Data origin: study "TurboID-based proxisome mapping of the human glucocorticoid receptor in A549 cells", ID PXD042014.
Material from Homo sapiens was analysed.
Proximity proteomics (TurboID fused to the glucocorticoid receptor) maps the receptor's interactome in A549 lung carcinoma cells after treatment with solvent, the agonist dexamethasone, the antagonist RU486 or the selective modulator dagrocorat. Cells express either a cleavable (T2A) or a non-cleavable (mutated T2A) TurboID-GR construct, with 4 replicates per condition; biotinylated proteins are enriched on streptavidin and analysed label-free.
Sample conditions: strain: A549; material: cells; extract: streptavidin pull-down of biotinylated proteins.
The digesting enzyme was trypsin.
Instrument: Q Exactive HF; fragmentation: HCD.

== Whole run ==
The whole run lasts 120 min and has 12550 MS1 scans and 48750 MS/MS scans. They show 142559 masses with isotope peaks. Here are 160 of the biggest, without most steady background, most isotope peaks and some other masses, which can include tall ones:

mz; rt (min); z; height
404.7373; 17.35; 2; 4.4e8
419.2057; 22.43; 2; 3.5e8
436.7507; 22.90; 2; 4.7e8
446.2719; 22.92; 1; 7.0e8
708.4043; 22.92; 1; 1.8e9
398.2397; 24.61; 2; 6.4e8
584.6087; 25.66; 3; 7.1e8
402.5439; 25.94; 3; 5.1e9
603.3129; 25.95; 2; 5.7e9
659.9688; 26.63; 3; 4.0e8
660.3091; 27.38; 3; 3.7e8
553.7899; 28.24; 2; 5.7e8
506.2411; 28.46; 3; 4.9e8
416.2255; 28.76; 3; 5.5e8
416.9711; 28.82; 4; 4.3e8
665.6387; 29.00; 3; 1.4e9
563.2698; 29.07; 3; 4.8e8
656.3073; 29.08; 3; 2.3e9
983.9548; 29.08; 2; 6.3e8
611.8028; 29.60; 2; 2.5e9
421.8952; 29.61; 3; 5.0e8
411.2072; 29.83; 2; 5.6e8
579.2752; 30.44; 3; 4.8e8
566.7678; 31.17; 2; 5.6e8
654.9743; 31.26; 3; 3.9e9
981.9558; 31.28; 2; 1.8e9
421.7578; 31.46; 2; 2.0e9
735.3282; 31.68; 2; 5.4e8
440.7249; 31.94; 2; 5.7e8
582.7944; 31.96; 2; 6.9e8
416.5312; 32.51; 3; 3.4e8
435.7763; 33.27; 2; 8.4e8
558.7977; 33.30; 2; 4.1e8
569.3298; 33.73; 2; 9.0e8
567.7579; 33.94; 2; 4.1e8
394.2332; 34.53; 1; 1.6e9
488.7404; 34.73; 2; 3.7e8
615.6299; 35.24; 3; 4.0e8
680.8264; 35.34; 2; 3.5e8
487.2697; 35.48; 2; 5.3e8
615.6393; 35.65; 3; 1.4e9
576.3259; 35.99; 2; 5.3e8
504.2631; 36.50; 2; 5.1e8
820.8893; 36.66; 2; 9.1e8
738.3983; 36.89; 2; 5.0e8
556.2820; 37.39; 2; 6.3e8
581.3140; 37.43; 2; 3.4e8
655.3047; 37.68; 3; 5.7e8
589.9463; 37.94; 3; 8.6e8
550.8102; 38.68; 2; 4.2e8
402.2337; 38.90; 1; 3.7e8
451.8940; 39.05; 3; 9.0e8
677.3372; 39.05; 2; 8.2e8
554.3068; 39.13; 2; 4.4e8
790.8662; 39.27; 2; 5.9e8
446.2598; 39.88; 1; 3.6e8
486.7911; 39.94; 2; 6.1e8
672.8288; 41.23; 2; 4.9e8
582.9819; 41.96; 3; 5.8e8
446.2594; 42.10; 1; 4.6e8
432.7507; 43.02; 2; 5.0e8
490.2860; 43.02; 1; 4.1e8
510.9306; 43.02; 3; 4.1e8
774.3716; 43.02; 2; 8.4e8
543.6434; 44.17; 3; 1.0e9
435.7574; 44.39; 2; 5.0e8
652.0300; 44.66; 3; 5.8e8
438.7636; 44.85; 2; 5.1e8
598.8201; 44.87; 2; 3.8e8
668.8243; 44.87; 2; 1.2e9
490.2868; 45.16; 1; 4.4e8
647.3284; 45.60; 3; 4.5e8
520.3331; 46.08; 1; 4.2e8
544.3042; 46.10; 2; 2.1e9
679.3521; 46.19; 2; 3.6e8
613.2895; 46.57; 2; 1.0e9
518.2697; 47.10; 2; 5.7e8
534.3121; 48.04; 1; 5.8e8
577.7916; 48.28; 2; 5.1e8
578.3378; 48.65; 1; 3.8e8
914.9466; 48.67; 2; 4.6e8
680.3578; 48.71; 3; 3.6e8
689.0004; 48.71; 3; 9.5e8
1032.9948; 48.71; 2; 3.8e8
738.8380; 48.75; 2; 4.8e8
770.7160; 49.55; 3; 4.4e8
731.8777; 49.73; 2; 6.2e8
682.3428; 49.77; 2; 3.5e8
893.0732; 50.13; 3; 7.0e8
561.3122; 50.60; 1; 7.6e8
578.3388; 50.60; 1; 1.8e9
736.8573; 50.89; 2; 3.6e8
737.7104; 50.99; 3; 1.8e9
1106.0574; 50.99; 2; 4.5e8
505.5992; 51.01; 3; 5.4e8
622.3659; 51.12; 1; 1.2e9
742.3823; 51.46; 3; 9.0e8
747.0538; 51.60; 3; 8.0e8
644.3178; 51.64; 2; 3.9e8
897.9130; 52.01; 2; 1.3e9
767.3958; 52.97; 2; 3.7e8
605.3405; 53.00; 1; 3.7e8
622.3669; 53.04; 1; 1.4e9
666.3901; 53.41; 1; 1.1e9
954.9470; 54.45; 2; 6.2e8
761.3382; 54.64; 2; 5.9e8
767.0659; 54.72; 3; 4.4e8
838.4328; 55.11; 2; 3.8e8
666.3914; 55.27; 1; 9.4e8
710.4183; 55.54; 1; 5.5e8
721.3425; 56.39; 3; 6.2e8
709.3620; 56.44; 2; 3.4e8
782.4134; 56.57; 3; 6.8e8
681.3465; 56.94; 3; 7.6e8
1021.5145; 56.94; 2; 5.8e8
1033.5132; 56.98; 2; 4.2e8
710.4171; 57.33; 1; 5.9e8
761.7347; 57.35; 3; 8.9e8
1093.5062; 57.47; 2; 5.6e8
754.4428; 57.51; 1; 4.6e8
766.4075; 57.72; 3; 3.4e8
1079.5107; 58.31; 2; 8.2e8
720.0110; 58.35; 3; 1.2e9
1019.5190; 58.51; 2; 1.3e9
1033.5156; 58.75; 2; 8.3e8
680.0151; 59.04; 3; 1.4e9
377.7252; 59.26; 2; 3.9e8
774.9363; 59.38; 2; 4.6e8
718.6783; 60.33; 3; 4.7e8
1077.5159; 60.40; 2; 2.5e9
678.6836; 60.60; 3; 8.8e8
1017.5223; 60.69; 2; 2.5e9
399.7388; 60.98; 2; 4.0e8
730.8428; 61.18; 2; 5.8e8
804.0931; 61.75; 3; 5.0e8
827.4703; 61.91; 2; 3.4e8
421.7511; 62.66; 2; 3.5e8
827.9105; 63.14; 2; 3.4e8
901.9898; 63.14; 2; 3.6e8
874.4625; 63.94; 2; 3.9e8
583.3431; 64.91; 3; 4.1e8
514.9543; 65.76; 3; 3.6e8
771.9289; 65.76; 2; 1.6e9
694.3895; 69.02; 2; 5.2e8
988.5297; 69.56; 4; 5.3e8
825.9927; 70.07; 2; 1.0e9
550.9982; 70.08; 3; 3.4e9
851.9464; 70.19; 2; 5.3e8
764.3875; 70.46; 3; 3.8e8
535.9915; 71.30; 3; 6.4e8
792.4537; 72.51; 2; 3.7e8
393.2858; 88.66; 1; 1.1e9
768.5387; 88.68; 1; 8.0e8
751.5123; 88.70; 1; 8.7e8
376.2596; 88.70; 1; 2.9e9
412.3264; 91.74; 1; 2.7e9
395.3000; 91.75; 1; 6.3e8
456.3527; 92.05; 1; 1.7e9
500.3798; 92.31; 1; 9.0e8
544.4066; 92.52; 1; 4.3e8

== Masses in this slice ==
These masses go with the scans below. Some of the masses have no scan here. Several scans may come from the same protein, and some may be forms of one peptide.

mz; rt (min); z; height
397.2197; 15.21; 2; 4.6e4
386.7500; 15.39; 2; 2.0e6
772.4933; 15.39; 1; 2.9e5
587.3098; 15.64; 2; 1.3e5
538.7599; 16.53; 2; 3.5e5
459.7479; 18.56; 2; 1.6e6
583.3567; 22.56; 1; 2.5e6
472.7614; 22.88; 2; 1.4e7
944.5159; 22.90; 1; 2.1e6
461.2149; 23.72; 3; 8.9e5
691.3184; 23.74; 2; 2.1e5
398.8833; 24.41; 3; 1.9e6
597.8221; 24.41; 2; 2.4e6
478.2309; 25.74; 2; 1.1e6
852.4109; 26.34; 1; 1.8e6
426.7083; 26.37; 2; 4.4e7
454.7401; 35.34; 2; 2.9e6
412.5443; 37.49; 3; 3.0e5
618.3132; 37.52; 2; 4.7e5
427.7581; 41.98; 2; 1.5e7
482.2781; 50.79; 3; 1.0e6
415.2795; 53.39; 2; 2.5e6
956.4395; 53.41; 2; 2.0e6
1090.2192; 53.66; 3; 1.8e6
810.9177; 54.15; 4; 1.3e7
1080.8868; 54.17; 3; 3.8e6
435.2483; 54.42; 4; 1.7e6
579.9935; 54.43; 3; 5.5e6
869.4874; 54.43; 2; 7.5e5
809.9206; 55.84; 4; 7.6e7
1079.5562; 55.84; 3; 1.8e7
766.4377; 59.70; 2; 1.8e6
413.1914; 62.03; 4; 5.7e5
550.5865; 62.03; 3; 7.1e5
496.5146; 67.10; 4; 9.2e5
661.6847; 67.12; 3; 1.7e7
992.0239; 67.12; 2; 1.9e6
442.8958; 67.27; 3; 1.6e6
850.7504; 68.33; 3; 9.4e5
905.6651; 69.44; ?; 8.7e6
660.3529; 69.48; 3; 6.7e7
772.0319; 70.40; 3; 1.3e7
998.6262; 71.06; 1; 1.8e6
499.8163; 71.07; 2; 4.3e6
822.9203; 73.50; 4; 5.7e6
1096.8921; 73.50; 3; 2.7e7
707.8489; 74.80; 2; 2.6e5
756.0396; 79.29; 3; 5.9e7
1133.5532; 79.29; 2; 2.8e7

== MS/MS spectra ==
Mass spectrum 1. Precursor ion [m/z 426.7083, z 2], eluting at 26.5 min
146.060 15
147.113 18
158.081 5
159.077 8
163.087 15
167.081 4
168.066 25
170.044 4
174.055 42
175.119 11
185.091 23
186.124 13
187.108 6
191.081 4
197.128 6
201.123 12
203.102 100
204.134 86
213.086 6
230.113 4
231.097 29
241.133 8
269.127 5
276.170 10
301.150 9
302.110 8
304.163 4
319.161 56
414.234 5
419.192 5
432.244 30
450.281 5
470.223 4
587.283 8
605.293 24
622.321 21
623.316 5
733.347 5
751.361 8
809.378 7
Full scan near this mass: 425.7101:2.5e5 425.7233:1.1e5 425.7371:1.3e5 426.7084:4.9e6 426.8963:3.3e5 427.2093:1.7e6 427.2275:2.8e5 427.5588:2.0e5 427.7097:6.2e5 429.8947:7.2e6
Matched peaks: 147.113 y1 +K, 204.134 y2 +G, 319.161 y3 +D, 432.244 y4 +L, 622.321 y5 +W[Trp->Kynurenin], 751.361 y6 +E, 231.097 b2 +TE, 186.124 y2-18, 187.108 y2-17, 301.150 y3-18, 414.234 y4-18, 605.293 y5-17, 733.347 y6-18, 213.086 b2-18, 203.102 a2, 276.170 int. W[Trp->Kynurenin]L-28, 304.163 int. W[Trp->Kynurenin]L, 419.192 int. W[Trp->Kynurenin]LD
Best candidate: TEW[Trp->Kynurenin]LDGK - fairly confident
Source protein: Peptidyl-prolyl cis-trans isomerase A (PPIA, P62937) (or a close relative)

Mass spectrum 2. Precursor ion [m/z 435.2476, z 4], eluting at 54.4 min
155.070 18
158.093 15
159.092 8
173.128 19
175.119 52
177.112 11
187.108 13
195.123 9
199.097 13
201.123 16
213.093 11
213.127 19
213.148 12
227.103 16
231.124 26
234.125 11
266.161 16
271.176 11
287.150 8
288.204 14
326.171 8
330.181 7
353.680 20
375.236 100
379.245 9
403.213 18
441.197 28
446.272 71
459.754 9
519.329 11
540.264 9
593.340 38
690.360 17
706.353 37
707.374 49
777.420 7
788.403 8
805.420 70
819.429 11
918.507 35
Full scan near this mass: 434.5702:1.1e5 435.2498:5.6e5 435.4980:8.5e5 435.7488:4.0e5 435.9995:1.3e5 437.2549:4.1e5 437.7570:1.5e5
Matched peaks: 175.119 y1 +R, 288.204 y2 +L, 375.236 y3 +S, 446.272 y4 +A, 593.340 y5 +F, 266.161 b2 +KH, 706.353 b6, 353.680 b6^2, 805.420 b7 +V, 403.213 b7^2, 918.507 b8 +L, 459.754 b8^2, 158.093 y1-17, 271.176 y2-17, 690.360 y6-17, 777.420 a7, 173.128 int. SL-28, 201.123 int. SL, 227.103 int. PE, 326.171 int. PEV, 441.197 int. PEVD, 540.264 int. PEVDV
Best candidate: KHPEVDVLINFASLR - confident
Source protein: ATP-citrate synthase (ACLY, P53396)

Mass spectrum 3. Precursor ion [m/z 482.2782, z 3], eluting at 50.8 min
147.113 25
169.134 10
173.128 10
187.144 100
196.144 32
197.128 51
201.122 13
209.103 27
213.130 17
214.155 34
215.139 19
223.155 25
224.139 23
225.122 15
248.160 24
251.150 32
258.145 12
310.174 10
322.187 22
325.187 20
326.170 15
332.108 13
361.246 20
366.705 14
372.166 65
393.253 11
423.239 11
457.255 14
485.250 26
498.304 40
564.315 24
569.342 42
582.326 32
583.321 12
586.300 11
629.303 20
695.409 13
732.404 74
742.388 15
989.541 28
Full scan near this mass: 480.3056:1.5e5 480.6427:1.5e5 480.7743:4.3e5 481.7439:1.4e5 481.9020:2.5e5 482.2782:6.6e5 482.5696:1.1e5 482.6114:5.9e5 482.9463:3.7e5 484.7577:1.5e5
Matched peaks: 147.113 y1 +K, 248.160 y2 +T, 361.246 y3 +I, 498.304 y4 +H, 569.342 y5 +A, 732.404 y6 +Y, 366.705 y6^2, 989.541 y9 +SGI, 224.139 b2-18, 225.122 b2-17, 325.187 b3-18, 326.170 b3-17, 582.326 b6-18, 695.409 b7-18, 214.155 a2, 173.128 int. LS-28, 187.144 int. LT-28, 197.128 int. LT-18, 201.122 int. LS, 209.103 int. AH, 215.139 int. LT, 223.155 int. HI-28, 251.150 int. HI, 258.145 int. LSG, 322.187 int. AHI, 372.166 int. YAH, 485.250 int. IYAH
Best candidate: QLTLSGIYAHITK - confident
Source protein: Forkhead box protein K1 (FOXK1, P85037)

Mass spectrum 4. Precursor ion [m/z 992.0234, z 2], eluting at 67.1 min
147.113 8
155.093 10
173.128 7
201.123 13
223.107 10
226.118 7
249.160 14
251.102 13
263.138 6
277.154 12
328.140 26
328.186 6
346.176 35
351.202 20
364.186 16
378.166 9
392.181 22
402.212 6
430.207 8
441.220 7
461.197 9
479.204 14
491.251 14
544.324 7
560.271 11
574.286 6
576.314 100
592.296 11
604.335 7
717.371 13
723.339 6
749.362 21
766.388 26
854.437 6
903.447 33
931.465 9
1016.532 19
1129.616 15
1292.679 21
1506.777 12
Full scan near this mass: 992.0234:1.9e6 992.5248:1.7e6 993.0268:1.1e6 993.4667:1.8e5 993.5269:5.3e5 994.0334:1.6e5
Matched peaks: 147.113 y1 +K, 351.202 y3 +GF, 576.314 y5 +PQ, 766.388 y6 +W[Trp->Kynurenin], 903.447 y7 +H, 1016.532 y8 +I, 1129.616 y9 +L, 1292.679 y10 +Y, 1506.777 y12 +DV, 201.123 b2 +LS, 364.186 b3 +Y, 592.296 b5 +LD, 854.437 b7 +VY, 277.154 y2-17, 749.362 y6-17, 346.176 b3-18, 574.286 b5-18, 173.128 a2, 223.107 int. SY-28, 226.118 int. PQ, 251.102 int. SY, 263.138 int. VY, 328.140 int. HW[Trp->Kynurenin], 328.186 int. LDV, 378.166 int. DVY, 392.181 int. YLD, 430.207 int. PQGF, 491.251 int. YLDV
Best candidate: LSYLDVYLIHW[Trp->Kynurenin]PQGFK - fairly confident
Source protein: Aldo-keto reductase family 1 member B10 (AKR1B10, O60218) (or a close relative)

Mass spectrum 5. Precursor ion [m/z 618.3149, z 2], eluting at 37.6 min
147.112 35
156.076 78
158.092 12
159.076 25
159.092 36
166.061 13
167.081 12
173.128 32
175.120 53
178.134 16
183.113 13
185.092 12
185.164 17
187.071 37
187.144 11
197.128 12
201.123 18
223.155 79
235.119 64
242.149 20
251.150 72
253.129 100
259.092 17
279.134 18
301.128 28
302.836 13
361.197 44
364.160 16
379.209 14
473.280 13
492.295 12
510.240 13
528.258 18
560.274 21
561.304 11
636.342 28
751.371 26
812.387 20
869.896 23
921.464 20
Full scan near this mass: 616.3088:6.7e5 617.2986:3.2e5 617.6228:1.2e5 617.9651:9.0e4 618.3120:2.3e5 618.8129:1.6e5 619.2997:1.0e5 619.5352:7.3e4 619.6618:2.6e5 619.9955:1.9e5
Matched peaks: 156.076 y1 +H, 253.129 y2 +P, 251.150 b2 +HL, 379.209 b3 +Q, 492.295 b4 +L, 235.119 y2-18, 364.160 y3-18, 361.197 b3-18, 223.155 a2
Best candidate: HLQLSFQEPH - confident
Source protein: Forkhead box protein K1 (FOXK1, P85037)

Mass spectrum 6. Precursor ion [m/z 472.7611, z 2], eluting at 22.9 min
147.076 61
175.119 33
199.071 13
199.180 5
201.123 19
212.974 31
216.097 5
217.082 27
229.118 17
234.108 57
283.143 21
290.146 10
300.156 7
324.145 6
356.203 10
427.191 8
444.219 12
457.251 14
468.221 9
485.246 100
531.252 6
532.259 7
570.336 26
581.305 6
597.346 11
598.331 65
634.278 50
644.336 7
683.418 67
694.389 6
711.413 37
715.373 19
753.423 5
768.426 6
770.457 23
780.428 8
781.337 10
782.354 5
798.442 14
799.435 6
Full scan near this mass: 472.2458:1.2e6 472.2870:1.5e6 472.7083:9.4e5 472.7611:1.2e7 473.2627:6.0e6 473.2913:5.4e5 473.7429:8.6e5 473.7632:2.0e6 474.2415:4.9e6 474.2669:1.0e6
Matched peaks: 147.076 y1 +Q, 234.108 y2 +S, 356.203 b3 +RAQ, 485.246 b4 +E, 598.331 b5 +I, 711.413 b6 +L, 798.442 b7 +S, 216.097 y2-18, 217.082 y2-17, 468.221 b4-17, 581.305 b5-17, 694.389 b6-17, 780.428 b7-18, 457.251 a4, 570.336 a5, 683.418 a6, 201.123 int. LS
Best candidate: RAQEILSQ - confident
Source protein: Glutaredoxin-1 (GLRX, P35754)

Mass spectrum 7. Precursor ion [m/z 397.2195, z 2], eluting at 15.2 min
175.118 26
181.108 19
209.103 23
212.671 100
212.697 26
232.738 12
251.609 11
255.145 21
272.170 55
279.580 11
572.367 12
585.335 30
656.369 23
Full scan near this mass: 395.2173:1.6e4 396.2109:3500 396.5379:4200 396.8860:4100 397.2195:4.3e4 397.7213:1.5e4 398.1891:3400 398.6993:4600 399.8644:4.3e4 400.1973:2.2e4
Matched peaks: 175.118 y1 +R, 585.335 y5, 656.369 y6 +A, 209.103 b2 +HA, 181.108 a2
Best candidate: HAPEIAR - fairly confident
Source protein: Atrial natriuretic peptide receptor 2 (NPR2, P20594)

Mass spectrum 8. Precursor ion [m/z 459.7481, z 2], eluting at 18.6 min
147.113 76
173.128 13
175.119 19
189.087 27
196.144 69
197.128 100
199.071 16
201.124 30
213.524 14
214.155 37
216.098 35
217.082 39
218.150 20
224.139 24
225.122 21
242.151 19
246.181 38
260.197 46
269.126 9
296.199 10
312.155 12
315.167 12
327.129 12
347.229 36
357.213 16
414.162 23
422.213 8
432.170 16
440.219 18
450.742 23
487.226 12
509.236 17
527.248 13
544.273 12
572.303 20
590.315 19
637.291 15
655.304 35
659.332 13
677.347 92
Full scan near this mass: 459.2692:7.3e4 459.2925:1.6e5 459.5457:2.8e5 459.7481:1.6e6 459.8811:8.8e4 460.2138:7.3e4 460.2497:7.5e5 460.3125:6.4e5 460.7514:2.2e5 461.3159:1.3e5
Matched peaks: 147.113 y1 +K, 246.181 y2 +V, 590.315 y5 +ESQ, 677.347 y6 +S, 242.151 b2 +QL, 357.213 y3-17, 572.303 y5-18, 659.332 y6-18, 224.139 b2-18, 225.122 b2-17, 312.155 b3-17, 440.219 b4-18, 527.248 b5-18, 655.304 b6-18, 214.155 a2, 450.742 precursor-18^2, 173.128 int. LS-28, 189.087 int. SE-28, 199.071 int. SE-18, 201.124 int. LS, 216.098 int. SQ, 217.082 int. SE, 315.167 int. SQV, 432.170 int. SESQ
Best candidate: QLSESQVK - confident
Source protein: Serine/threonine-protein phosphatase 2A catalytic subunit alpha isoform (PPP2CA, P67775)

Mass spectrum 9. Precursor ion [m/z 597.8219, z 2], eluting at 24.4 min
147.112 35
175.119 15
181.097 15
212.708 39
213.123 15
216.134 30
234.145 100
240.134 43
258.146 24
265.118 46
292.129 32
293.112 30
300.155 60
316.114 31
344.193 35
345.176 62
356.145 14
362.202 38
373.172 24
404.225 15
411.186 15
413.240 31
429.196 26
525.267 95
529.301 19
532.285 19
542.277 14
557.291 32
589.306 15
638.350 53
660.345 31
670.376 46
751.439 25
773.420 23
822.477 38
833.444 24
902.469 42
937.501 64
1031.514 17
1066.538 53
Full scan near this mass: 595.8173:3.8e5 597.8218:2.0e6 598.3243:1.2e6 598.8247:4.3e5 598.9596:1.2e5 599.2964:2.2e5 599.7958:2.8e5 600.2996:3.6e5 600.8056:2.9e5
Matched peaks: 147.112 y1 +K, 234.145 y2 +S, 362.202 y3 +Q, 525.267 y4 +Y, 638.350 y5 +L, 751.439 y6 +L, 822.477 y7 +A, 937.501 y8 +D, 1066.538 y9 +E, 258.146 b2 +KE, 373.172 b3 +D, 557.291 b5 +AL, 670.376 b6 +L, 833.444 b7 +Y, 216.134 y2-18, 344.193 y3-18, 240.134 b2-18, 356.145 b3-17, 1031.514 b9-17, 345.176 a3, 529.301 a5, 589.306 precursor-17^2, 292.129 int. YQ, 300.155 int. DAL, 316.114 int. EDA, 413.240 int. DALL, 429.196 int. EDAL
Best candidate: KEDALLYQSK - confident
Source protein: Emerin (EMD, P50402)
Looks chimeric with: YEELQQTAGR (2+), giving 175.119 y1, 293.112 b2, 404.225 y4, 532.285 y5, 660.345 y6, 902.469 y8

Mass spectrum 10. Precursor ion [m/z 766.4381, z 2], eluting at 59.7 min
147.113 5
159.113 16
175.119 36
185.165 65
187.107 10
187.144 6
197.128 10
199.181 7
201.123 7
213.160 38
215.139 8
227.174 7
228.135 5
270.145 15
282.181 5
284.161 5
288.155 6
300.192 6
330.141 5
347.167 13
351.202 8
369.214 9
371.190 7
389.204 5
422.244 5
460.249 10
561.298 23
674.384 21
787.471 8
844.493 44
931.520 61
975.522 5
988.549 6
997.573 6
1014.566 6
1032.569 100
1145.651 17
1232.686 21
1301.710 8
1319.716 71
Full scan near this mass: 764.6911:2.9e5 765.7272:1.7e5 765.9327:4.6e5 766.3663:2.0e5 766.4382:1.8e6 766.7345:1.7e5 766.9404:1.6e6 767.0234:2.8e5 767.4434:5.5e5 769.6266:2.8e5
Matched peaks: 175.119 y1 +R, 347.167 y3 +GD, 460.249 y4 +I, 561.298 y5 +T, 674.384 y6 +L, 787.471 y7 +L, 844.493 y8 +G, 931.520 y9 +S, 1032.569 y10 +T, 1145.651 y11 +L, 1232.686 y12 +S, 1319.716 y13 +S, 213.160 b2 +LV, 300.192 b3 +S, 330.141 y3-17, 1014.566 y10-18, 1301.710 y13-18, 282.181 b3-18, 369.214 b4-18, 185.165 a2, 159.113 int. VS-28, 187.107 int. VS, 187.144 int. LT-28, 197.128 int. LT-18, 199.181 int. LL-28, 201.123 int. SL, 215.139 int. LT, 227.174 int. LL, 270.145 int. SSL-18, 288.155 int. SSL, 389.204 int. SSLT
Best candidate: LVSSLTSGLLTIGDR - confident
Source protein: ATP-citrate synthase (ACLY, P53396)

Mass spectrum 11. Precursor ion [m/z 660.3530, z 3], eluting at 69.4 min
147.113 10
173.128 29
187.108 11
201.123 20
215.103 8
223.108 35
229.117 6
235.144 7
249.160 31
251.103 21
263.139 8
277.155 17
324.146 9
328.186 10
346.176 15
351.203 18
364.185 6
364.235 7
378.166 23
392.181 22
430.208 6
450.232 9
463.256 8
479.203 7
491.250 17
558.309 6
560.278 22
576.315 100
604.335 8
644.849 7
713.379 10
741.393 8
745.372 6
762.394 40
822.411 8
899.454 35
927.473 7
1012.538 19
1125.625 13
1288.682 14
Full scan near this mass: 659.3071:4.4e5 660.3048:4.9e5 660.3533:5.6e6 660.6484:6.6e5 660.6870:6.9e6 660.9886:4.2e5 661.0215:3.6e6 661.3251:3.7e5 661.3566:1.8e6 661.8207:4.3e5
Against scan 4, this peptide measures about 4.00 Da lighter. The peaks in common include that scan's b2, b3, y1, y3 and y5. Shifted by that mass: scan 4's y6 to 762.394, y7 to 899.454, y8 to 1012.538, y9 to 1125.625, y10 to 1288.682.
Matched peaks: 147.113 y1 +K, 351.203 y3 +GF, 576.315 y5 +PQ, 762.394 y6 +W, 899.454 y7 +H, 450.232 y7^2, 1012.538 y8 +I, 1125.625 y9 +L, 1288.682 y10 +Y, 644.849 y10^2, 201.123 b2 +LS, 364.185 b3 +Y, 277.155 y2-17, 745.372 y6-17, 346.176 b3-18, 173.128 a2, 187.108 int. DV-28, 215.103 int. DV, 223.108 int. SY-28, 229.117 int. LD, 235.144 int. VY-28, 251.103 int. SY, 263.139 int. VY, 324.146 int. HW, 328.186 int. LDV, 364.235 int. LIH, 378.166 int. DVY, 392.181 int. YLD, 430.208 int. PQGF, 491.250 int. YLDV
Best candidate: LSYLDVYLIHWPQGFK - confident
Source protein: Aldo-keto reductase family 1 member B10 (AKR1B10, O60218) (or a close relative)

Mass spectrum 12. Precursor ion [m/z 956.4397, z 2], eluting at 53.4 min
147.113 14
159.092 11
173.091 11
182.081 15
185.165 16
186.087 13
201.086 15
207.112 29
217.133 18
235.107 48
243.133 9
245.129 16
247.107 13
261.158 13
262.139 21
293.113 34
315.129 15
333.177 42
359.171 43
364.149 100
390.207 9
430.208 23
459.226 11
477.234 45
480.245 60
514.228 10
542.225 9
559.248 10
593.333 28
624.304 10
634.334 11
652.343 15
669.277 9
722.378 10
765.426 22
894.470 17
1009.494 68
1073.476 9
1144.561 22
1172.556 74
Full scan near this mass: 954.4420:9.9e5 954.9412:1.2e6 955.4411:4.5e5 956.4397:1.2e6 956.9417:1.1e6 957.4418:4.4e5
Matched peaks: 182.081 y1 +Y, 652.343 b6, 765.426 b7 +L, 894.470 b8 +E, 1009.494 b9 +D, 1172.556 b10 +Y, 293.113 y2-18, 364.149 y3-18, 634.334 b6-18, 185.165 a2, 1144.561 a10, 315.129 int. NAE, 359.171 int. PFN, 430.208 int. PFNA, 559.248 int. PFNAE
Best candidate: VLQSSHLEDYPFNAEY - fairly confident
Source protein: Aldo-keto reductase family 1 member B10 (AKR1B10, O60218)

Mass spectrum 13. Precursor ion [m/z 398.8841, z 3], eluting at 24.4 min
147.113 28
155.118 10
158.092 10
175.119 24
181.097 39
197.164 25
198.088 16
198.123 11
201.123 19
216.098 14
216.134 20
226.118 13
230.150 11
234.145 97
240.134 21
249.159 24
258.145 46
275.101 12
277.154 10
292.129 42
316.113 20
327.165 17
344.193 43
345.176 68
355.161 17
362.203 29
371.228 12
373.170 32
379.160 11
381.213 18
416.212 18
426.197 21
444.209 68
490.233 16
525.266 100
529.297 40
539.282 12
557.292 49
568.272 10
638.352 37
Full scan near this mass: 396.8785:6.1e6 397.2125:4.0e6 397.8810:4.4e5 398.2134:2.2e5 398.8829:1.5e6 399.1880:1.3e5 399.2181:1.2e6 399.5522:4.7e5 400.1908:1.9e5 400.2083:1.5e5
Same neutral mass as scan 9, in a different charge state and at about the same time. Shared peaks include scan 9's b2, b3, b5, y1, y2, y3, y4 and y5.
Matched peaks: 147.113 y1 +K, 234.145 y2 +S, 362.203 y3 +Q, 525.266 y4 +Y, 638.352 y5 +L, 258.145 b2 +KE, 373.170 b3 +D, 444.209 b4 +A, 557.292 b5 +L, 216.134 y2-18, 344.193 y3-18, 240.134 b2-18, 355.161 b3-18, 426.197 b4-18, 539.282 b5-18, 230.150 a2, 345.176 a3, 416.212 a4, 529.297 a5, 198.088 int. QS-18, 216.098 int. QS, 249.159 int. LY-28, 277.154 int. LY, 292.129 int. YQ, 316.113 int. EDA, 379.160 int. YQS
Best candidate: KEDALLYQSK - confident
Source protein: Emerin (EMD, P50402)

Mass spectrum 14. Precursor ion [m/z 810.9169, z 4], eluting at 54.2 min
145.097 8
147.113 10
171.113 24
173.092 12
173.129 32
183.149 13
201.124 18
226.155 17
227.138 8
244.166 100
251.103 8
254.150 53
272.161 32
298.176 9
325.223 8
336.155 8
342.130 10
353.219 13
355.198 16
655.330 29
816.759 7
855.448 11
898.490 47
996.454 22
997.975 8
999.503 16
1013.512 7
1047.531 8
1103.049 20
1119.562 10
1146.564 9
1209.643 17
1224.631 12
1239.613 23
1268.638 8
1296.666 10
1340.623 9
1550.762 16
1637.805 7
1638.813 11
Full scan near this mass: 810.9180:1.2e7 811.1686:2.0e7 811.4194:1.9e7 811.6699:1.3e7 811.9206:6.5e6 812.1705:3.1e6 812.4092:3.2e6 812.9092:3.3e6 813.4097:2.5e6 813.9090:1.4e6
Matched peaks: 147.113 y1 +K, 244.166 y2 +P, 898.490 y8, 1013.512 y9 +D, 1239.613 y11 +PE, 1047.531 y18^2, 1119.562 y20^2 +GS, 1224.631 y22^2 +PL, 816.759 y22^3, 171.113 b2 +GI, 272.161 b3 +T, 226.155 y2-18, 227.138 y2-17, 254.150 b3-18, 353.219 b4-18, 145.097 int. TA-28, 173.092 int. TA, 173.129 int. TV-28, 201.124 int. TV, 251.103 int. YS, 298.176 int. SPL, 336.155 int. TAY, 342.130 int. PED, 355.198 int. KPE, 655.330 int. PSLLED
Best candidate: GITVTAYSPLGSPDRPW[Trp->Kynurenin]AKPEDPSLLEDPK - doubtful
Source protein: Aldo-keto reductase family 1 member B10 (AKR1B10, O60218) (or a close relative), if the peptide is right

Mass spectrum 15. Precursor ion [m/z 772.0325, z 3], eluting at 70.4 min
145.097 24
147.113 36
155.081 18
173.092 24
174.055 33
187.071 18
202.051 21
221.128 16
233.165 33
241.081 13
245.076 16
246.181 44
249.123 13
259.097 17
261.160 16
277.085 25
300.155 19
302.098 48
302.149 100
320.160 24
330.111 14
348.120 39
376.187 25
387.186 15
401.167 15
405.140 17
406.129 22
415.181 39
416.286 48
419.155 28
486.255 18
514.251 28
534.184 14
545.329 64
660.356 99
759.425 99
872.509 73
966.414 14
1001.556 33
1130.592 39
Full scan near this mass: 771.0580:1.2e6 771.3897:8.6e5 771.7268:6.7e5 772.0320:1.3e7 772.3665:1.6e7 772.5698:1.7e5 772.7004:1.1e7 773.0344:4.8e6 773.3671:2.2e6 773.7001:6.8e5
Matched peaks: 147.113 y1 +K, 246.181 y2 +V, 416.286 y4 +GL, 545.329 y5 +E, 660.356 y6 +D, 759.425 y7 +V, 872.509 y8 +L, 1001.556 y9 +E, 1130.592 y10 +E, 173.092 b2 +AT, 320.160 b3 +F, 966.414 b8, 155.081 b2-18, 302.149 b3-18, 145.097 a2, 187.071 int. DA, 221.128 int. TF-28, 233.165 int. FL-28, 245.076 int. DE, 249.123 int. TF, 261.160 int. FL, 277.085 int. M[Oxidation]E, 300.155 int. LDA, 302.098 int. DEG, 330.111 int. W[Dioxidation]E-18, 348.120 int. W[Dioxidation]E, 376.187 int. FLD, 401.167 int. VDEG, 405.140 int. DAW[Dioxidation], 406.129 int. M[Oxidation]EE, 415.181 int. DEGL, 419.155 int. AW[Dioxidation]E, 534.184 int. DAW[Dioxidation]E
Best candidate: ATFLDAW[Dioxidation]EAM[Oxidation]EELVDEGLVK - leaning
Source protein: Aldo-keto reductase family 1 member B10 (AKR1B10, O60218), if the peptide is right

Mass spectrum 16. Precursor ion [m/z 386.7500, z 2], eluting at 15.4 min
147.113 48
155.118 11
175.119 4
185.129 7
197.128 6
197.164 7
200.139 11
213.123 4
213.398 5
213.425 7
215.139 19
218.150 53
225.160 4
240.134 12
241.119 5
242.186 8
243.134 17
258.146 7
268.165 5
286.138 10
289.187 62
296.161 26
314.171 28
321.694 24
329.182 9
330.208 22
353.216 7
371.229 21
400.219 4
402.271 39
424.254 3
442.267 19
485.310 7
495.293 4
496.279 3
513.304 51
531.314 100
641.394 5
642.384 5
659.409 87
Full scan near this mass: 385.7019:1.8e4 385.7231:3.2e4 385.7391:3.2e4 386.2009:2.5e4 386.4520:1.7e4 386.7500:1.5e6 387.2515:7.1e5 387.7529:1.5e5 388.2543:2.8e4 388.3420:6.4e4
Matched peaks: 147.113 y1 +K, 218.150 y2 +A, 289.187 y3 +A, 402.271 y4 +I, 531.314 y5 +E, 659.409 y6 +K, 330.208 y6^2, 242.186 b2 +IK, 371.229 b3 +E, 200.139 y2-18, 513.304 y5-18, 641.394 y6-18, 642.384 y6-17, 321.694 y6-17^2, 225.160 b2-17, 353.216 b3-18, 185.129 int. IA, 215.139 int. EI-28, 240.134 int. KE-18, 243.134 int. EI, 258.146 int. KE, 296.161 int. EIA-18, 314.171 int. EIA, 442.267 int. KEIA
Best candidate: IKEIAAK - confident
Source protein: Aldo-keto reductase family 1 member B10 (AKR1B10, O60218) (or a close relative)

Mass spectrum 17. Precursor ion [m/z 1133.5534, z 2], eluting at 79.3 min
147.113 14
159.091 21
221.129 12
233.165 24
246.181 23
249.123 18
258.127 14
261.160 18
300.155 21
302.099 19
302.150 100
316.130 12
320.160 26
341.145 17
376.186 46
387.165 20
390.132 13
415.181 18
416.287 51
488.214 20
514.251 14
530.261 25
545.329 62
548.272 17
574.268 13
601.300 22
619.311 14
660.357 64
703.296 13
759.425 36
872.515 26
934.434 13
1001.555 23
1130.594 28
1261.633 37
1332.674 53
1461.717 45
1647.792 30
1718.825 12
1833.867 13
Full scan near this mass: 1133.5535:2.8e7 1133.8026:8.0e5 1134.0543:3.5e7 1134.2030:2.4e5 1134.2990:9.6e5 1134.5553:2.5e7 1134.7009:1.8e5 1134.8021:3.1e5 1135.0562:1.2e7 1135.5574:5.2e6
Matched peaks: 147.113 y1 +K, 246.181 y2 +V, 416.287 y4 +GL, 545.329 y5 +E, 660.357 y6 +D, 759.425 y7 +V, 872.515 y8 +L, 1001.555 y9 +E, 1130.594 y10 +E, 1261.633 y11 +M, 1332.674 y12 +A, 1461.717 y13 +E, 1647.792 y14 +W, 1718.825 y15 +A, 1833.867 y16 +D, 320.160 b3 +ATF, 548.272 b5 +LD, 619.311 b6 +A, 934.434 b8 +WE, 302.150 b3-18, 530.261 b5-18, 601.300 b6-18, 221.129 int. TF-28, 233.165 int. FL-28, 249.123 int. TF, 261.160 int. FL, 300.155 int. LDA, 302.099 int. DEG, 316.130 int. WE, 376.186 int. FLD, 387.165 int. AWE, 390.132 int. MEE, 415.181 int. DEGL, 159.091 imm(W)
Best candidate: ATFLDAWEAMEELVDEGLVK - confident
Source protein: Aldo-keto reductase family 1 member B10 (AKR1B10, O60218)

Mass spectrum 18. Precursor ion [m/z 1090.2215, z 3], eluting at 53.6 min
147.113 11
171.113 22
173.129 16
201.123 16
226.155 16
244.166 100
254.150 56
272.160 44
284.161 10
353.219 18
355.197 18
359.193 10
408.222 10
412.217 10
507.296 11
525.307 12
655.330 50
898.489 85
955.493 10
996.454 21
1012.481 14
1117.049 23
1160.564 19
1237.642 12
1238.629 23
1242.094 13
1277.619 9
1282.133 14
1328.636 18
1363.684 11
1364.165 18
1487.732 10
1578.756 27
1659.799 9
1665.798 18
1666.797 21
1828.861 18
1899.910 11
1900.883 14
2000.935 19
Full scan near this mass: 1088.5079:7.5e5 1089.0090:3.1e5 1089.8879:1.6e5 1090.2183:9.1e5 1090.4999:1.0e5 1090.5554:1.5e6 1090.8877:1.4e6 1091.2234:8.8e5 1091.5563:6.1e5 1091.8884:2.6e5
Matched peaks: 147.113 y1 +K, 244.166 y2 +P, 359.193 y3 +D, 898.489 y8, 955.493 y16^2, 1238.629 y22^2, 1282.133 y23^2 +S, 1363.684 y24^2 +Y, 171.113 b2 +GI, 272.160 b3 +T, 226.155 y2-18, 254.150 b3-18, 353.219 b4-18, 525.307 b6-18, 173.129 int. TV-28, 201.123 int. TV, 355.197 int. KPE, 655.330 int. PSLLED
Best candidate: GITVTAYSPLGSPDRPW[Dioxidation]AKPEDPSLLEDPK - doubtful
Source protein: Aldo-keto reductase family 1 member B10 (AKR1B10, O60218) (or a close relative), if the peptide is right

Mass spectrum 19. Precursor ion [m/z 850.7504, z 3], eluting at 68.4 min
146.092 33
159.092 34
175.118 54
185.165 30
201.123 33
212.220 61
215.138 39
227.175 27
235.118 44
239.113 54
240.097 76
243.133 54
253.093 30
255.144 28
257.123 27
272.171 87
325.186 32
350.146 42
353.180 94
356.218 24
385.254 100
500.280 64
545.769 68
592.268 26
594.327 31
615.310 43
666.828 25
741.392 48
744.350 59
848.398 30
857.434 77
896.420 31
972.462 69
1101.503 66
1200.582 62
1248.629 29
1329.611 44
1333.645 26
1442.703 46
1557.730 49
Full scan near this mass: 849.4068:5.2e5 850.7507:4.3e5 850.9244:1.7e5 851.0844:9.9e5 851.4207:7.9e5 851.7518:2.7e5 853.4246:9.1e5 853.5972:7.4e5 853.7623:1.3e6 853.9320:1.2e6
Matched peaks: 175.118 y1 +R, 272.171 y2 +P, 385.254 y3 +I, 500.280 y4 +D, 615.310 y5 +D, 744.350 y6 +E, 857.434 y7 +L, 972.462 y8 +D, 1101.503 y9 +E, 1200.582 y10 +V, 1329.611 y11 +E, 1442.703 y12 +L, 1557.730 y13 +D, 896.420 y15^2 +PH, 257.123 b2 +QQ, 255.144 y2-17, 239.113 b2-18, 240.097 b2-17, 353.180 b3-17, 594.327 b5-18, 741.392 b6-18, 545.769 b9-18^2, 1333.645 b11-17, 666.828 b11-18^2, 215.138 int. LE-28, 227.175 int. LL, 235.118 int. PH, 243.133 int. LE, 253.093 int. HD, 350.146 int. PHD, 356.218 int. LLE, 592.268 int. PHDLE
Best candidate: QQLLEFPHDLEVEDLEDDIPR - confident
Source protein: Zinc finger protein neuro-d4 (DPF1, Q92782)

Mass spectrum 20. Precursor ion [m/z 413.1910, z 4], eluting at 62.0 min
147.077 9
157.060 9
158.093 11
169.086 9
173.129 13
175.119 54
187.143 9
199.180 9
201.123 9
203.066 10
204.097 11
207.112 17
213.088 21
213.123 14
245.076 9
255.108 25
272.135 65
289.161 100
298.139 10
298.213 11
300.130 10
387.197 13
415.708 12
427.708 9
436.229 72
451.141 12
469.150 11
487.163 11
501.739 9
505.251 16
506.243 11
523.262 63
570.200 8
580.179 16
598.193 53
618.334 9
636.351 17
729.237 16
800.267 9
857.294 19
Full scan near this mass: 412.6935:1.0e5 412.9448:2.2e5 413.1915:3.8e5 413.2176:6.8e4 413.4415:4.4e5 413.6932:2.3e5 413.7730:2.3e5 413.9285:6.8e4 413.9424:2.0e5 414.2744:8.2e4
Matched peaks: 175.119 y1 +R, 289.161 y2 +N, 436.229 y3 +F, 523.262 y4 +S, 636.351 y5 +L, 201.123 b2 +LS, 469.150 b4 +DE[Cation:Al], 598.193 b5 +E, 729.237 b6 +M, 800.267 b7 +A, 158.093 y1-17, 272.135 y2-17, 505.251 y4-18, 618.334 y5-18, 298.139 b3-18, 451.141 b4-18, 580.179 b5-18, 173.129 a2, 570.200 a5, 203.066 int. SD
Best candidate: LSDEEMATILSFNR with an aluminium ion in place of three protons (+23.958 Da) (unlocalised) - fairly confident
Source protein: Aldo-keto reductase family 1 member B10 (AKR1B10, O60218) (or a close relative)

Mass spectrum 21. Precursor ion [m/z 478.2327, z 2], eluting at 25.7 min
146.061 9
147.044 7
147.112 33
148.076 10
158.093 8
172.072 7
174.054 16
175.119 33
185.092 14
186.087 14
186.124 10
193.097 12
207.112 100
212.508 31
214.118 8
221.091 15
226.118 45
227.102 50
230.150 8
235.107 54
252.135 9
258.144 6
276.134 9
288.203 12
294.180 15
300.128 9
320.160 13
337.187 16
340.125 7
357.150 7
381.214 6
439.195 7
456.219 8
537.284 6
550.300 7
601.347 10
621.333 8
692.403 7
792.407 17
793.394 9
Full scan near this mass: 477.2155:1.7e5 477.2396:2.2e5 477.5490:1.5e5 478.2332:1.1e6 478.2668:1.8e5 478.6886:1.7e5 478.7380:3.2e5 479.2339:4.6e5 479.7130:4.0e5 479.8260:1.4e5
Matched peaks: 147.112 y1 +K, 337.187 y2 +W[Trp->Kynurenin], 550.300 y4 +NV, 621.333 y5 +A, 792.407 y7 +GN, 221.091 b2 +YG, 320.160 y2-17, 193.097 a2
Best candidate: YGNANVW[Trp->Kynurenin]K - fairly confident
Source protein: Serine/threonine-protein phosphatase 2A catalytic subunit alpha isoform (PPP2CA, P67775) (or a close relative)

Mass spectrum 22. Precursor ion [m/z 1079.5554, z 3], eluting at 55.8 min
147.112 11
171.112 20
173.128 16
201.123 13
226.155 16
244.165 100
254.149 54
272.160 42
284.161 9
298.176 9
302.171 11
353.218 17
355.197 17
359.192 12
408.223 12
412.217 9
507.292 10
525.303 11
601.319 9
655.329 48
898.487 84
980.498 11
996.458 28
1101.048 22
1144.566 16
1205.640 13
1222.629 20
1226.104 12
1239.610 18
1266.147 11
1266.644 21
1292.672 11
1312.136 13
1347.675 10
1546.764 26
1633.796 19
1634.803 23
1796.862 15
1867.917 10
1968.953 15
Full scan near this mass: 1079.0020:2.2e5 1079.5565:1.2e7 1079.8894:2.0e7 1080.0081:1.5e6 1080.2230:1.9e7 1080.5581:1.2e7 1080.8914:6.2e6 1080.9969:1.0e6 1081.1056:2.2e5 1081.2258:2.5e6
Matched peaks: 147.112 y1 +K, 244.165 y2 +P, 359.192 y3 +D, 601.319 y5 +LE, 898.487 y8 +PSL, 1239.610 y11 +PED, 1222.629 y22^2, 1266.147 y23^2 +S, 1347.675 y24^2 +Y, 171.112 b2 +GI, 272.160 b3 +T, 226.155 y2-18, 254.149 b3-18, 353.218 b4-18, 525.303 b6-18, 173.128 int. TV-28, 201.123 int. TV, 284.161 int. TVT-18, 298.176 int. SPL, 302.171 int. TVT, 355.197 int. KPE, 655.329 int. PSLLED, 1266.644 y23^2 13C
Best candidate: GITVTAYSPLGSPDRPWAKPEDPSLLEDPK - fairly confident
Source protein: Aldo-keto reductase family 1 member B10 (AKR1B10, O60218) (or a close relative)

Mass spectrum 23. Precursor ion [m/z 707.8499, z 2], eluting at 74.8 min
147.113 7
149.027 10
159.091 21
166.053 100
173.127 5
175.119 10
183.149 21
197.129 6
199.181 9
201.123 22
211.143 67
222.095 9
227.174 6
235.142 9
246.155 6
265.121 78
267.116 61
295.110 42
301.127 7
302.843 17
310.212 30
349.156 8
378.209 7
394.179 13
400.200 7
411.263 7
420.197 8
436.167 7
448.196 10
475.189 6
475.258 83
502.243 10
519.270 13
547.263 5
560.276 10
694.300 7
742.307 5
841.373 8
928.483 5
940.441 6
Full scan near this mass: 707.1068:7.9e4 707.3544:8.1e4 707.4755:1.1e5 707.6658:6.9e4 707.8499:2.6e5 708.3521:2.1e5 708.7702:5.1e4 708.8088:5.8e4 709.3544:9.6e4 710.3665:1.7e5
Matched peaks: 166.053 y1 +M[Oxidation], 265.121 y2 +V, 378.209 y3 +L, 475.258 y4 +P, 295.110 b2 +MY, 394.179 b3 +V, 841.373 b7, 940.441 b8 +V, 201.123 y2-64, 411.263 y4-64, 267.116 a2, 183.149 int. PL-28, 197.129 int. VP, 211.143 int. PL, 301.127 int. GGW, 310.212 int. VPL, 400.200 int. GGWV, 448.196 int. FGGW, 159.091 imm(W)
Best candidate: MYVFGGWVPLVM[Oxidation] - confident
Source protein: Host cell factor 1 (HCFC1, P51610)

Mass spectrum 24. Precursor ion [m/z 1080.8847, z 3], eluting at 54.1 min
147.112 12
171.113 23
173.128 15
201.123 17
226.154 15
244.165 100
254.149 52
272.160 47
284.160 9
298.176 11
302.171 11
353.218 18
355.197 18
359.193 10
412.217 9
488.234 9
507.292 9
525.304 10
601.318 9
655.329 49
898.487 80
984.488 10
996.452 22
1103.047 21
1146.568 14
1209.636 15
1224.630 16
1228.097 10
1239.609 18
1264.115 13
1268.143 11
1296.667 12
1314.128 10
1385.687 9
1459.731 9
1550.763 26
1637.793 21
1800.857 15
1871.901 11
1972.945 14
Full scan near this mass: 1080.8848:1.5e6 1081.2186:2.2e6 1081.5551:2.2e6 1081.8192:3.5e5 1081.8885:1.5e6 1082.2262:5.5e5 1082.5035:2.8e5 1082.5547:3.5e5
Matched peaks: 147.112 y1 +K, 244.165 y2 +P, 359.193 y3 +D, 488.234 y4 +E, 601.318 y5 +L, 898.487 y8 +PSL, 1239.609 y11 +PED, 1224.630 y22^2, 1268.143 y23^2 +S, 171.113 b2 +GI, 272.160 b3 +T, 1264.115 b24^2, 226.154 y2-18, 254.149 b3-18, 353.218 b4-18, 525.304 b6-18, 173.128 int. TV-28, 201.123 int. TV, 284.160 int. TVT-18, 298.176 int. SPL, 302.171 int. TVT, 355.197 int. KPE, 655.329 int. PSLLED
Best candidate: GITVTAYSPLGSPDRPW[Trp->Kynurenin]AKPEDPSLLEDPK - doubtful
Source protein: Aldo-keto reductase family 1 member B10 (AKR1B10, O60218) (or a close relative), if the peptide is right

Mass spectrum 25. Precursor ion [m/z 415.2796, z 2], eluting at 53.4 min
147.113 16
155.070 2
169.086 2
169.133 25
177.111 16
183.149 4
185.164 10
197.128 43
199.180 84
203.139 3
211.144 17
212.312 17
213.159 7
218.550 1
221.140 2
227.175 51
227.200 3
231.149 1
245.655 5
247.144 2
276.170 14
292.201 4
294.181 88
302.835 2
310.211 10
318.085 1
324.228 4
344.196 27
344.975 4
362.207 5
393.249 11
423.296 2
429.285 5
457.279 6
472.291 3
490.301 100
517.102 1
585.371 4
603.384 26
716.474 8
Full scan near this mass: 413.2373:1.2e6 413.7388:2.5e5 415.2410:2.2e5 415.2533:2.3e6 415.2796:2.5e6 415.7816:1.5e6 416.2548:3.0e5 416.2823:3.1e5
Matched peaks: 147.113 y1 +K, 294.181 y2 +F, 393.249 y3 +V, 490.301 y4 +P, 245.655 y4^2, 603.384 y5 +I, 716.474 y6 +L, 227.175 b2 +IL, 276.170 y2-18, 472.291 y4-18, 199.180 a2, 169.133 int. PV-28, 183.149 int. IP-28, 197.128 int. PV, 211.144 int. IP, 247.144 int. VF, 310.211 int. IPV, 324.228 int. LIP, 344.196 int. PVF, 423.296 int. LIPV, 457.279 int. IPVF
Best candidate: ILIPVFK - confident
Source protein: ATP-citrate synthase (ACLY, P53396)

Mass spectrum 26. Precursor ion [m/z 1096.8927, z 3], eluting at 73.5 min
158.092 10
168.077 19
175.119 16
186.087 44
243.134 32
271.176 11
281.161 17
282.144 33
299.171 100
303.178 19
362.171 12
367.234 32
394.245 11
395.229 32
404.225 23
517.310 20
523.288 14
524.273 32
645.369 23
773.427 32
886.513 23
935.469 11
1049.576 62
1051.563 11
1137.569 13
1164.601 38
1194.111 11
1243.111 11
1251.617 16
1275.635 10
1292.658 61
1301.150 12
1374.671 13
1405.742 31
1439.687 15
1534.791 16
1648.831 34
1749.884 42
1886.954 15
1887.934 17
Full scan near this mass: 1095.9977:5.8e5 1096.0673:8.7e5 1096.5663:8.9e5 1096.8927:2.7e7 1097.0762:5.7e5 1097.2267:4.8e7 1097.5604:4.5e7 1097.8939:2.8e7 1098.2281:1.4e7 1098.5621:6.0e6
Matched peaks: 175.119 y1 +R, 303.178 y3 +GA, 404.225 y4 +T, 517.310 y5 +L, 645.369 y6 +Q, 773.427 y7 +Q, 886.513 y8 +L, 1049.576 y9 +Y, 1164.601 y10 +D, 1292.658 y11 +Q, 1405.742 y12 +I, 1534.791 y13 +E, 1648.831 y14 +N, 1749.884 y15 +T, 1886.954 y16 +H, 1137.569 y20^2, 1194.111 y21^2 +I, 1251.617 y22^2 +D, 1301.150 y23^2 +V, 186.087 b2 +QG, 299.171 b3 +L, 1275.635 y11-17, 1243.111 y22-17^2, 168.077 b2-18, 281.161 b3-18, 282.144 b3-17, 394.245 b4-18, 395.229 b4-17, 523.288 b5-18, 524.273 b5-17, 158.092 a2, 271.176 a3, 243.134 int. LE, 362.171 int. FVD
Best candidate: QGLLEFVDITATNHTNEIQDYLQQLTGAR - confident
Source protein: Glutaredoxin-1 (GLRX, P35754)

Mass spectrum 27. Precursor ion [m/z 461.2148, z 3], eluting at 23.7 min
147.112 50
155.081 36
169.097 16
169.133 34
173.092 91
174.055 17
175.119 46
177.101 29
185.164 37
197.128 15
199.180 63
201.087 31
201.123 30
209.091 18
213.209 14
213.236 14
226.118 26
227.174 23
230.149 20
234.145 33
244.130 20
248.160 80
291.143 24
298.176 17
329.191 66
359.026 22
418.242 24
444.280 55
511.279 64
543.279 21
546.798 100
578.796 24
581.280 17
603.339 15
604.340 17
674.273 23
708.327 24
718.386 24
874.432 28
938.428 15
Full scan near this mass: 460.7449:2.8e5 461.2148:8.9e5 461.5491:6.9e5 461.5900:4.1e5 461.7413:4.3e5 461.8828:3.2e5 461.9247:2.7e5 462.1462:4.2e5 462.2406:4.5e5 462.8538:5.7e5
Matched peaks: 147.112 y1 +K, 248.160 y2 +T, 444.280 y4 +PV, 938.428 y7 +EW[Dioxidation]M[Oxidation], 201.087 b2 +AE, 230.149 y2-18, 874.432 y7-64, 173.092 a2, 298.176 int. PVT
Best candidate: AEDKEW[Dioxidation]M[Oxidation]PVTK - fairly confident
Source protein: Small ribosomal subunit protein uS5 (RPS2, P15880)

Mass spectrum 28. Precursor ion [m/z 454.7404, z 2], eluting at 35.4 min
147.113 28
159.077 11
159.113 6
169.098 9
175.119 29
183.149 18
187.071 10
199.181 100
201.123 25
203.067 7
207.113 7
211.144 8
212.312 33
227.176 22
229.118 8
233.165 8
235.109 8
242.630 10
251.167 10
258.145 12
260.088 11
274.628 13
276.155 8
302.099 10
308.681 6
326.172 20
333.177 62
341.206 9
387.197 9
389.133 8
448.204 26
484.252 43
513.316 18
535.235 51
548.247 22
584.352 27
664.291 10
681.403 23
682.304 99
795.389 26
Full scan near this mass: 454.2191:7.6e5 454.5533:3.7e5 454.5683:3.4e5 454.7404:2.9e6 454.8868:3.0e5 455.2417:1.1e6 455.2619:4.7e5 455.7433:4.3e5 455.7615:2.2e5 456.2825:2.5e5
Matched peaks: 147.113 y1 +K, 276.155 y2 +E, 333.177 y3 +G, 448.204 y4 +D, 535.235 y5 +S, 682.304 y6 +F, 795.389 y7 +L, 227.176 b2 +LL, 258.145 y2-18, 664.291 y6-18, 199.181 a2, 159.077 int. GE-28, 187.071 int. GE, 203.067 int. SD, 207.113 int. FS-28, 235.109 int. FS, 260.088 int. SDG, 302.099 int. DGE, 389.133 int. SDGE
Best candidate: LLFSDGEK - confident
Source protein: Deoxynucleotidyltransferase terminal-interacting protein 1 (DNTTIP1, Q9H147)

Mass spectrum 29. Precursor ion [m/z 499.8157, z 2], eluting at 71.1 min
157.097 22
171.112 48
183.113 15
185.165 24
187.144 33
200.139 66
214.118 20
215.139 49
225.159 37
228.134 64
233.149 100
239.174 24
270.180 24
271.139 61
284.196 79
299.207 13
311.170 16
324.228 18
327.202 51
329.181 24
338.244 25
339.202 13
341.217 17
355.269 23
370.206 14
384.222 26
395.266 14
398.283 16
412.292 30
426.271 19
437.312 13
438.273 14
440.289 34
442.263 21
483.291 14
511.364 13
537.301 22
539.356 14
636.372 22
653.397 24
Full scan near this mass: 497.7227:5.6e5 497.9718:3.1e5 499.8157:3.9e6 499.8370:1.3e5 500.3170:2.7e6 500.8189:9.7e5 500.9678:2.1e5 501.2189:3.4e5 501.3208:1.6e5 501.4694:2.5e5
Matched peaks: 233.149 y2 +TL, 171.112 b2 +LG, 284.196 b3 +L, 440.289 b5 +VG, 539.356 b6 +V, 653.397 b7 +N, 215.139 y2-18, 442.263 y4-18, 636.372 b7-17, 412.292 a5, 270.180 int. GLV, 271.139 int. GVN, 311.170 int. NLT-18, 327.202 int. VNL, 329.181 int. NLT, 370.206 int. VGVN, 384.222 int. GVNL
Best candidate: LGLVGVNLTL - confident
Source protein: ATP-citrate synthase (ACLY, P53396)

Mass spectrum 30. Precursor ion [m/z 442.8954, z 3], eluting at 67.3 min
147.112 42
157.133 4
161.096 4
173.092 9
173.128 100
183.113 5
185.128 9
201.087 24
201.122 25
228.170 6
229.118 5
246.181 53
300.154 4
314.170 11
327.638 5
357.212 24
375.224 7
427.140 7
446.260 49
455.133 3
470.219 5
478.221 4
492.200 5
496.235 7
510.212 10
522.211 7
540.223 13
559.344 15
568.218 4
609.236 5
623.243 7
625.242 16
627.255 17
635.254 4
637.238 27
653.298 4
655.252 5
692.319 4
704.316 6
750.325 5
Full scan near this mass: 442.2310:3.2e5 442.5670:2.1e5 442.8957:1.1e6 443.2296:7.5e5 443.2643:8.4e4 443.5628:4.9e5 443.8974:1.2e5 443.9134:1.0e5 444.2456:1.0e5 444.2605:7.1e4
Matched peaks: no ion series assigned
Best candidate: no reliable match

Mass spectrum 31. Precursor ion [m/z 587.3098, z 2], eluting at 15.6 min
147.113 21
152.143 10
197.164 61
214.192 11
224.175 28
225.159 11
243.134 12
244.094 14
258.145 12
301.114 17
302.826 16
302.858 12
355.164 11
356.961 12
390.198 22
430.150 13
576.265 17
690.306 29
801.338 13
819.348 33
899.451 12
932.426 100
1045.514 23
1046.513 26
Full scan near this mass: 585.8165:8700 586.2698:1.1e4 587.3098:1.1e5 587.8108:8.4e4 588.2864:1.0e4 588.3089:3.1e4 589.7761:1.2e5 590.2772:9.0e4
Matched peaks: 147.113 y1 +K, 390.198 y3 +NE, 576.265 y5 +GE, 690.306 y6 +N, 819.348 y7 +E, 932.426 y8 +I, 1045.514 y9 +I, 258.145 y2-18, 801.338 y7-18, 224.175 b2-18, 225.159 b2-17, 214.192 a2, 243.134 int. IE, 244.094 int. EN, 301.114 int. ENG, 1046.513 y9 13C
Best candidate: KIIENGENEK - confident
Source protein: Oligoribonuclease, mitochondrial (REXO2, Q9Y3B8)

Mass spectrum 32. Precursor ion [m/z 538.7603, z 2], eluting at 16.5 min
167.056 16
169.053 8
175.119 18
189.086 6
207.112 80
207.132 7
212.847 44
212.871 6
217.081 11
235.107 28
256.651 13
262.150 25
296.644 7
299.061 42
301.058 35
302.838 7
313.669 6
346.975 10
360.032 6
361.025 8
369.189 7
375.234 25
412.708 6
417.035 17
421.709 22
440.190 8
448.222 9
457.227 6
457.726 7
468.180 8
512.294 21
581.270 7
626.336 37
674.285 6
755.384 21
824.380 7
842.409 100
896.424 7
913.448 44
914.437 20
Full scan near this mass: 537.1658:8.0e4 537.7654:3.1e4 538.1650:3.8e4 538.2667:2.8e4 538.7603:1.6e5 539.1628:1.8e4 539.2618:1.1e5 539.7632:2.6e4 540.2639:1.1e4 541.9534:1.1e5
Matched peaks: 175.119 y1 +R, 262.150 y2 +S, 375.234 y3 +L, 512.294 y4 +H, 256.651 y4^2, 626.336 y5 +N, 313.669 y5^2, 755.384 y6 +E, 842.409 y7 +S, 421.709 y7^2, 913.448 y8 +A, 457.227 y8^2, 235.107 b2 +YA, 369.189 y6-18^2, 412.708 y7-18^2, 896.424 y8-17, 448.222 y8-18^2, 207.112 a2, 189.086 int. SE-28, 217.081 int. SE, 468.180 int. SENH, 457.726 y8^2 13C
Best candidate: YASENHLSR - confident
Source protein: Transmembrane 4 L6 family member 1 (TM4SF1, P30408)

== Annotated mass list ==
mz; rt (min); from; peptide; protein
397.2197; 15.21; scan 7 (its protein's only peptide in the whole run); HAPEIAR; NPR2 (rests on one peptide)
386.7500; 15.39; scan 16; IKEIAAK; AKR1B10 (or a close relative)
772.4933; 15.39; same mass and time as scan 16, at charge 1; IKEIAAK; AKR1B10 (or a close relative)
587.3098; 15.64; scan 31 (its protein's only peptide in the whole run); KIIENGENEK; REXO2 (rests on one peptide)
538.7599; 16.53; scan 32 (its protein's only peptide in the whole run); YASENHLSR; TM4SF1 (rests on one peptide)
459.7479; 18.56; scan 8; QLSESQVK; PPP2CA
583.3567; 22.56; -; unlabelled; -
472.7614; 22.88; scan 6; RAQEILSQ; GLRX
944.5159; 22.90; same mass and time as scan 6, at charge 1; RAQEILSQ; GLRX
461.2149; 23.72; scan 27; AEDKEW[Dioxidation]M[Oxidation]PVTK; RPS2
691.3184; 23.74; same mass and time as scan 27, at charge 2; AEDKEW[Dioxidation]M[Oxidation]PVTK; RPS2
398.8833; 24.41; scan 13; KEDALLYQSK; EMD
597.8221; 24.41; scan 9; KEDALLYQSK; EMD
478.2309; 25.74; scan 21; YGNANVW[Trp->Kynurenin]K; PPP2CA (or a close relative)
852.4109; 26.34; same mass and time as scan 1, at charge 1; TEW[Trp->Kynurenin]LDGK; PPIA (or a close relative)
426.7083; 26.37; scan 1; TEW[Trp->Kynurenin]LDGK; PPIA (or a close relative)
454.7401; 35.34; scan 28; LLFSDGEK; DNTTIP1
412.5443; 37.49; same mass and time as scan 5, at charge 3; HLQLSFQEPH; FOXK1
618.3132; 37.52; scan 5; HLQLSFQEPH; FOXK1
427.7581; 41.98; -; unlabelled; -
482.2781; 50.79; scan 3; QLTLSGIYAHITK; FOXK1
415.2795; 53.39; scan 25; ILIPVFK; ACLY
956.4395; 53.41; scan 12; VLQSSHLEDYPFNAEY; AKR1B10
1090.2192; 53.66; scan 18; GITVTAYSPLGSPDRPW[Dioxidation]AKPEDPSLLEDPK (only a guess); AKR1B10 (or a close relative), if the peptide is right
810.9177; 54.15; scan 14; GITVTAYSPLGSPDRPW[Trp->Kynurenin]AKPEDPSLLEDPK (only a guess); AKR1B10 (or a close relative), if the peptide is right
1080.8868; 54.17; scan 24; GITVTAYSPLGSPDRPW[Trp->Kynurenin]AKPEDPSLLEDPK (only a guess); AKR1B10 (or a close relative), if the peptide is right
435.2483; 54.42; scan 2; KHPEVDVLINFASLR; ACLY
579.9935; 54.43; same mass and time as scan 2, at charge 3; KHPEVDVLINFASLR; ACLY
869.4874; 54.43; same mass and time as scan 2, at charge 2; KHPEVDVLINFASLR; ACLY
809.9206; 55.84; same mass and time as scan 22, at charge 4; GITVTAYSPLGSPDRPWAKPEDPSLLEDPK; AKR1B10 (or a close relative)
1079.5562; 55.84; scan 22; GITVTAYSPLGSPDRPWAKPEDPSLLEDPK; AKR1B10 (or a close relative)
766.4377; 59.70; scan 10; LVSSLTSGLLTIGDR; ACLY
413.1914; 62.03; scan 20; LSDEEMATILSFNR with an aluminium ion in place of three protons (+23.958 Da); the site is not settled; AKR1B10 (or a close relative)
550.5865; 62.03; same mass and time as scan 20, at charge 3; LSDEEMATILSFNR and an aluminium ion in place of three protons (+23.958 Da), position not fixed by the fragments; AKR1B10 (or a close relative)
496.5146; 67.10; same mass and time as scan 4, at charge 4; LSYLDVYLIHW[Trp->Kynurenin]PQGFK; AKR1B10 (or a close relative)
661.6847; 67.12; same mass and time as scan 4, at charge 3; LSYLDVYLIHW[Trp->Kynurenin]PQGFK; AKR1B10 (or a close relative)
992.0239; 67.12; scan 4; LSYLDVYLIHW[Trp->Kynurenin]PQGFK; AKR1B10 (or a close relative)
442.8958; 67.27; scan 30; unlabelled; -
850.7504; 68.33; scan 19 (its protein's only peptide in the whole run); QQLLEFPHDLEVEDLEDDIPR; DPF1 (rests on one peptide)
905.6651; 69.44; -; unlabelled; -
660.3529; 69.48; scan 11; LSYLDVYLIHWPQGFK; AKR1B10 (or a close relative)
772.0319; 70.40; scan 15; ATFLDAW[Dioxidation]EAM[Oxidation]EELVDEGLVK (uncertain); AKR1B10, if the peptide is right
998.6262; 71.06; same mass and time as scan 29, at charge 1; LGLVGVNLTL; ACLY
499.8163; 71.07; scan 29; LGLVGVNLTL; ACLY
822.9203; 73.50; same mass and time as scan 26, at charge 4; QGLLEFVDITATNHTNEIQDYLQQLTGAR; GLRX
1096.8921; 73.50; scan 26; QGLLEFVDITATNHTNEIQDYLQQLTGAR; GLRX
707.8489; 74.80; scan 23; MYVFGGWVPLVM[Oxidation]; HCFC1
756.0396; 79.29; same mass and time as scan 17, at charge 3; ATFLDAWEAMEELVDEGLVK; AKR1B10
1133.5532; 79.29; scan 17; ATFLDAWEAMEELVDEGLVK; AKR1B10

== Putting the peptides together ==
- Scans 2, 10, 25 and 29: 4 peptides of ATP-citrate synthase (ACLY, P53396). These scans cover residues 69-78, 548-554, 562-576 and 920-934 of its 1101 residues.
- Scans 3 and 5: 2 peptides of Forkhead box protein K1 (FOXK1, P85037). These scans cover residues 148-157 and 325-337 of its 733 residues.
- Scans 4, 11, 12, 16, 17, 20 and 22: 6 peptides of Aldo-keto reductase family 1 member B10 (AKR1B10, O60218). These scans cover residues 102-117, 136-155, 204-240, 281-294 and 301-316 of its 316 residues. 4 of the peptides could also come from a close relative. Scans 14, 15, 18 and 24 may belong here too.
- Scans 6 and 26: 2 peptides of Glutaredoxin-1 (GLRX, P35754). These scans cover residues 28-35 and 40-68 of its 106 residues.
- Scans 8 and 21: 2 peptides of Serine/threonine-protein phosphatase 2A catalytic subunit alpha isoform (PPP2CA, P67775). These scans cover residues 22-29 and 137-144 of its 309 residues. 1 of the peptides could also come from a close relative.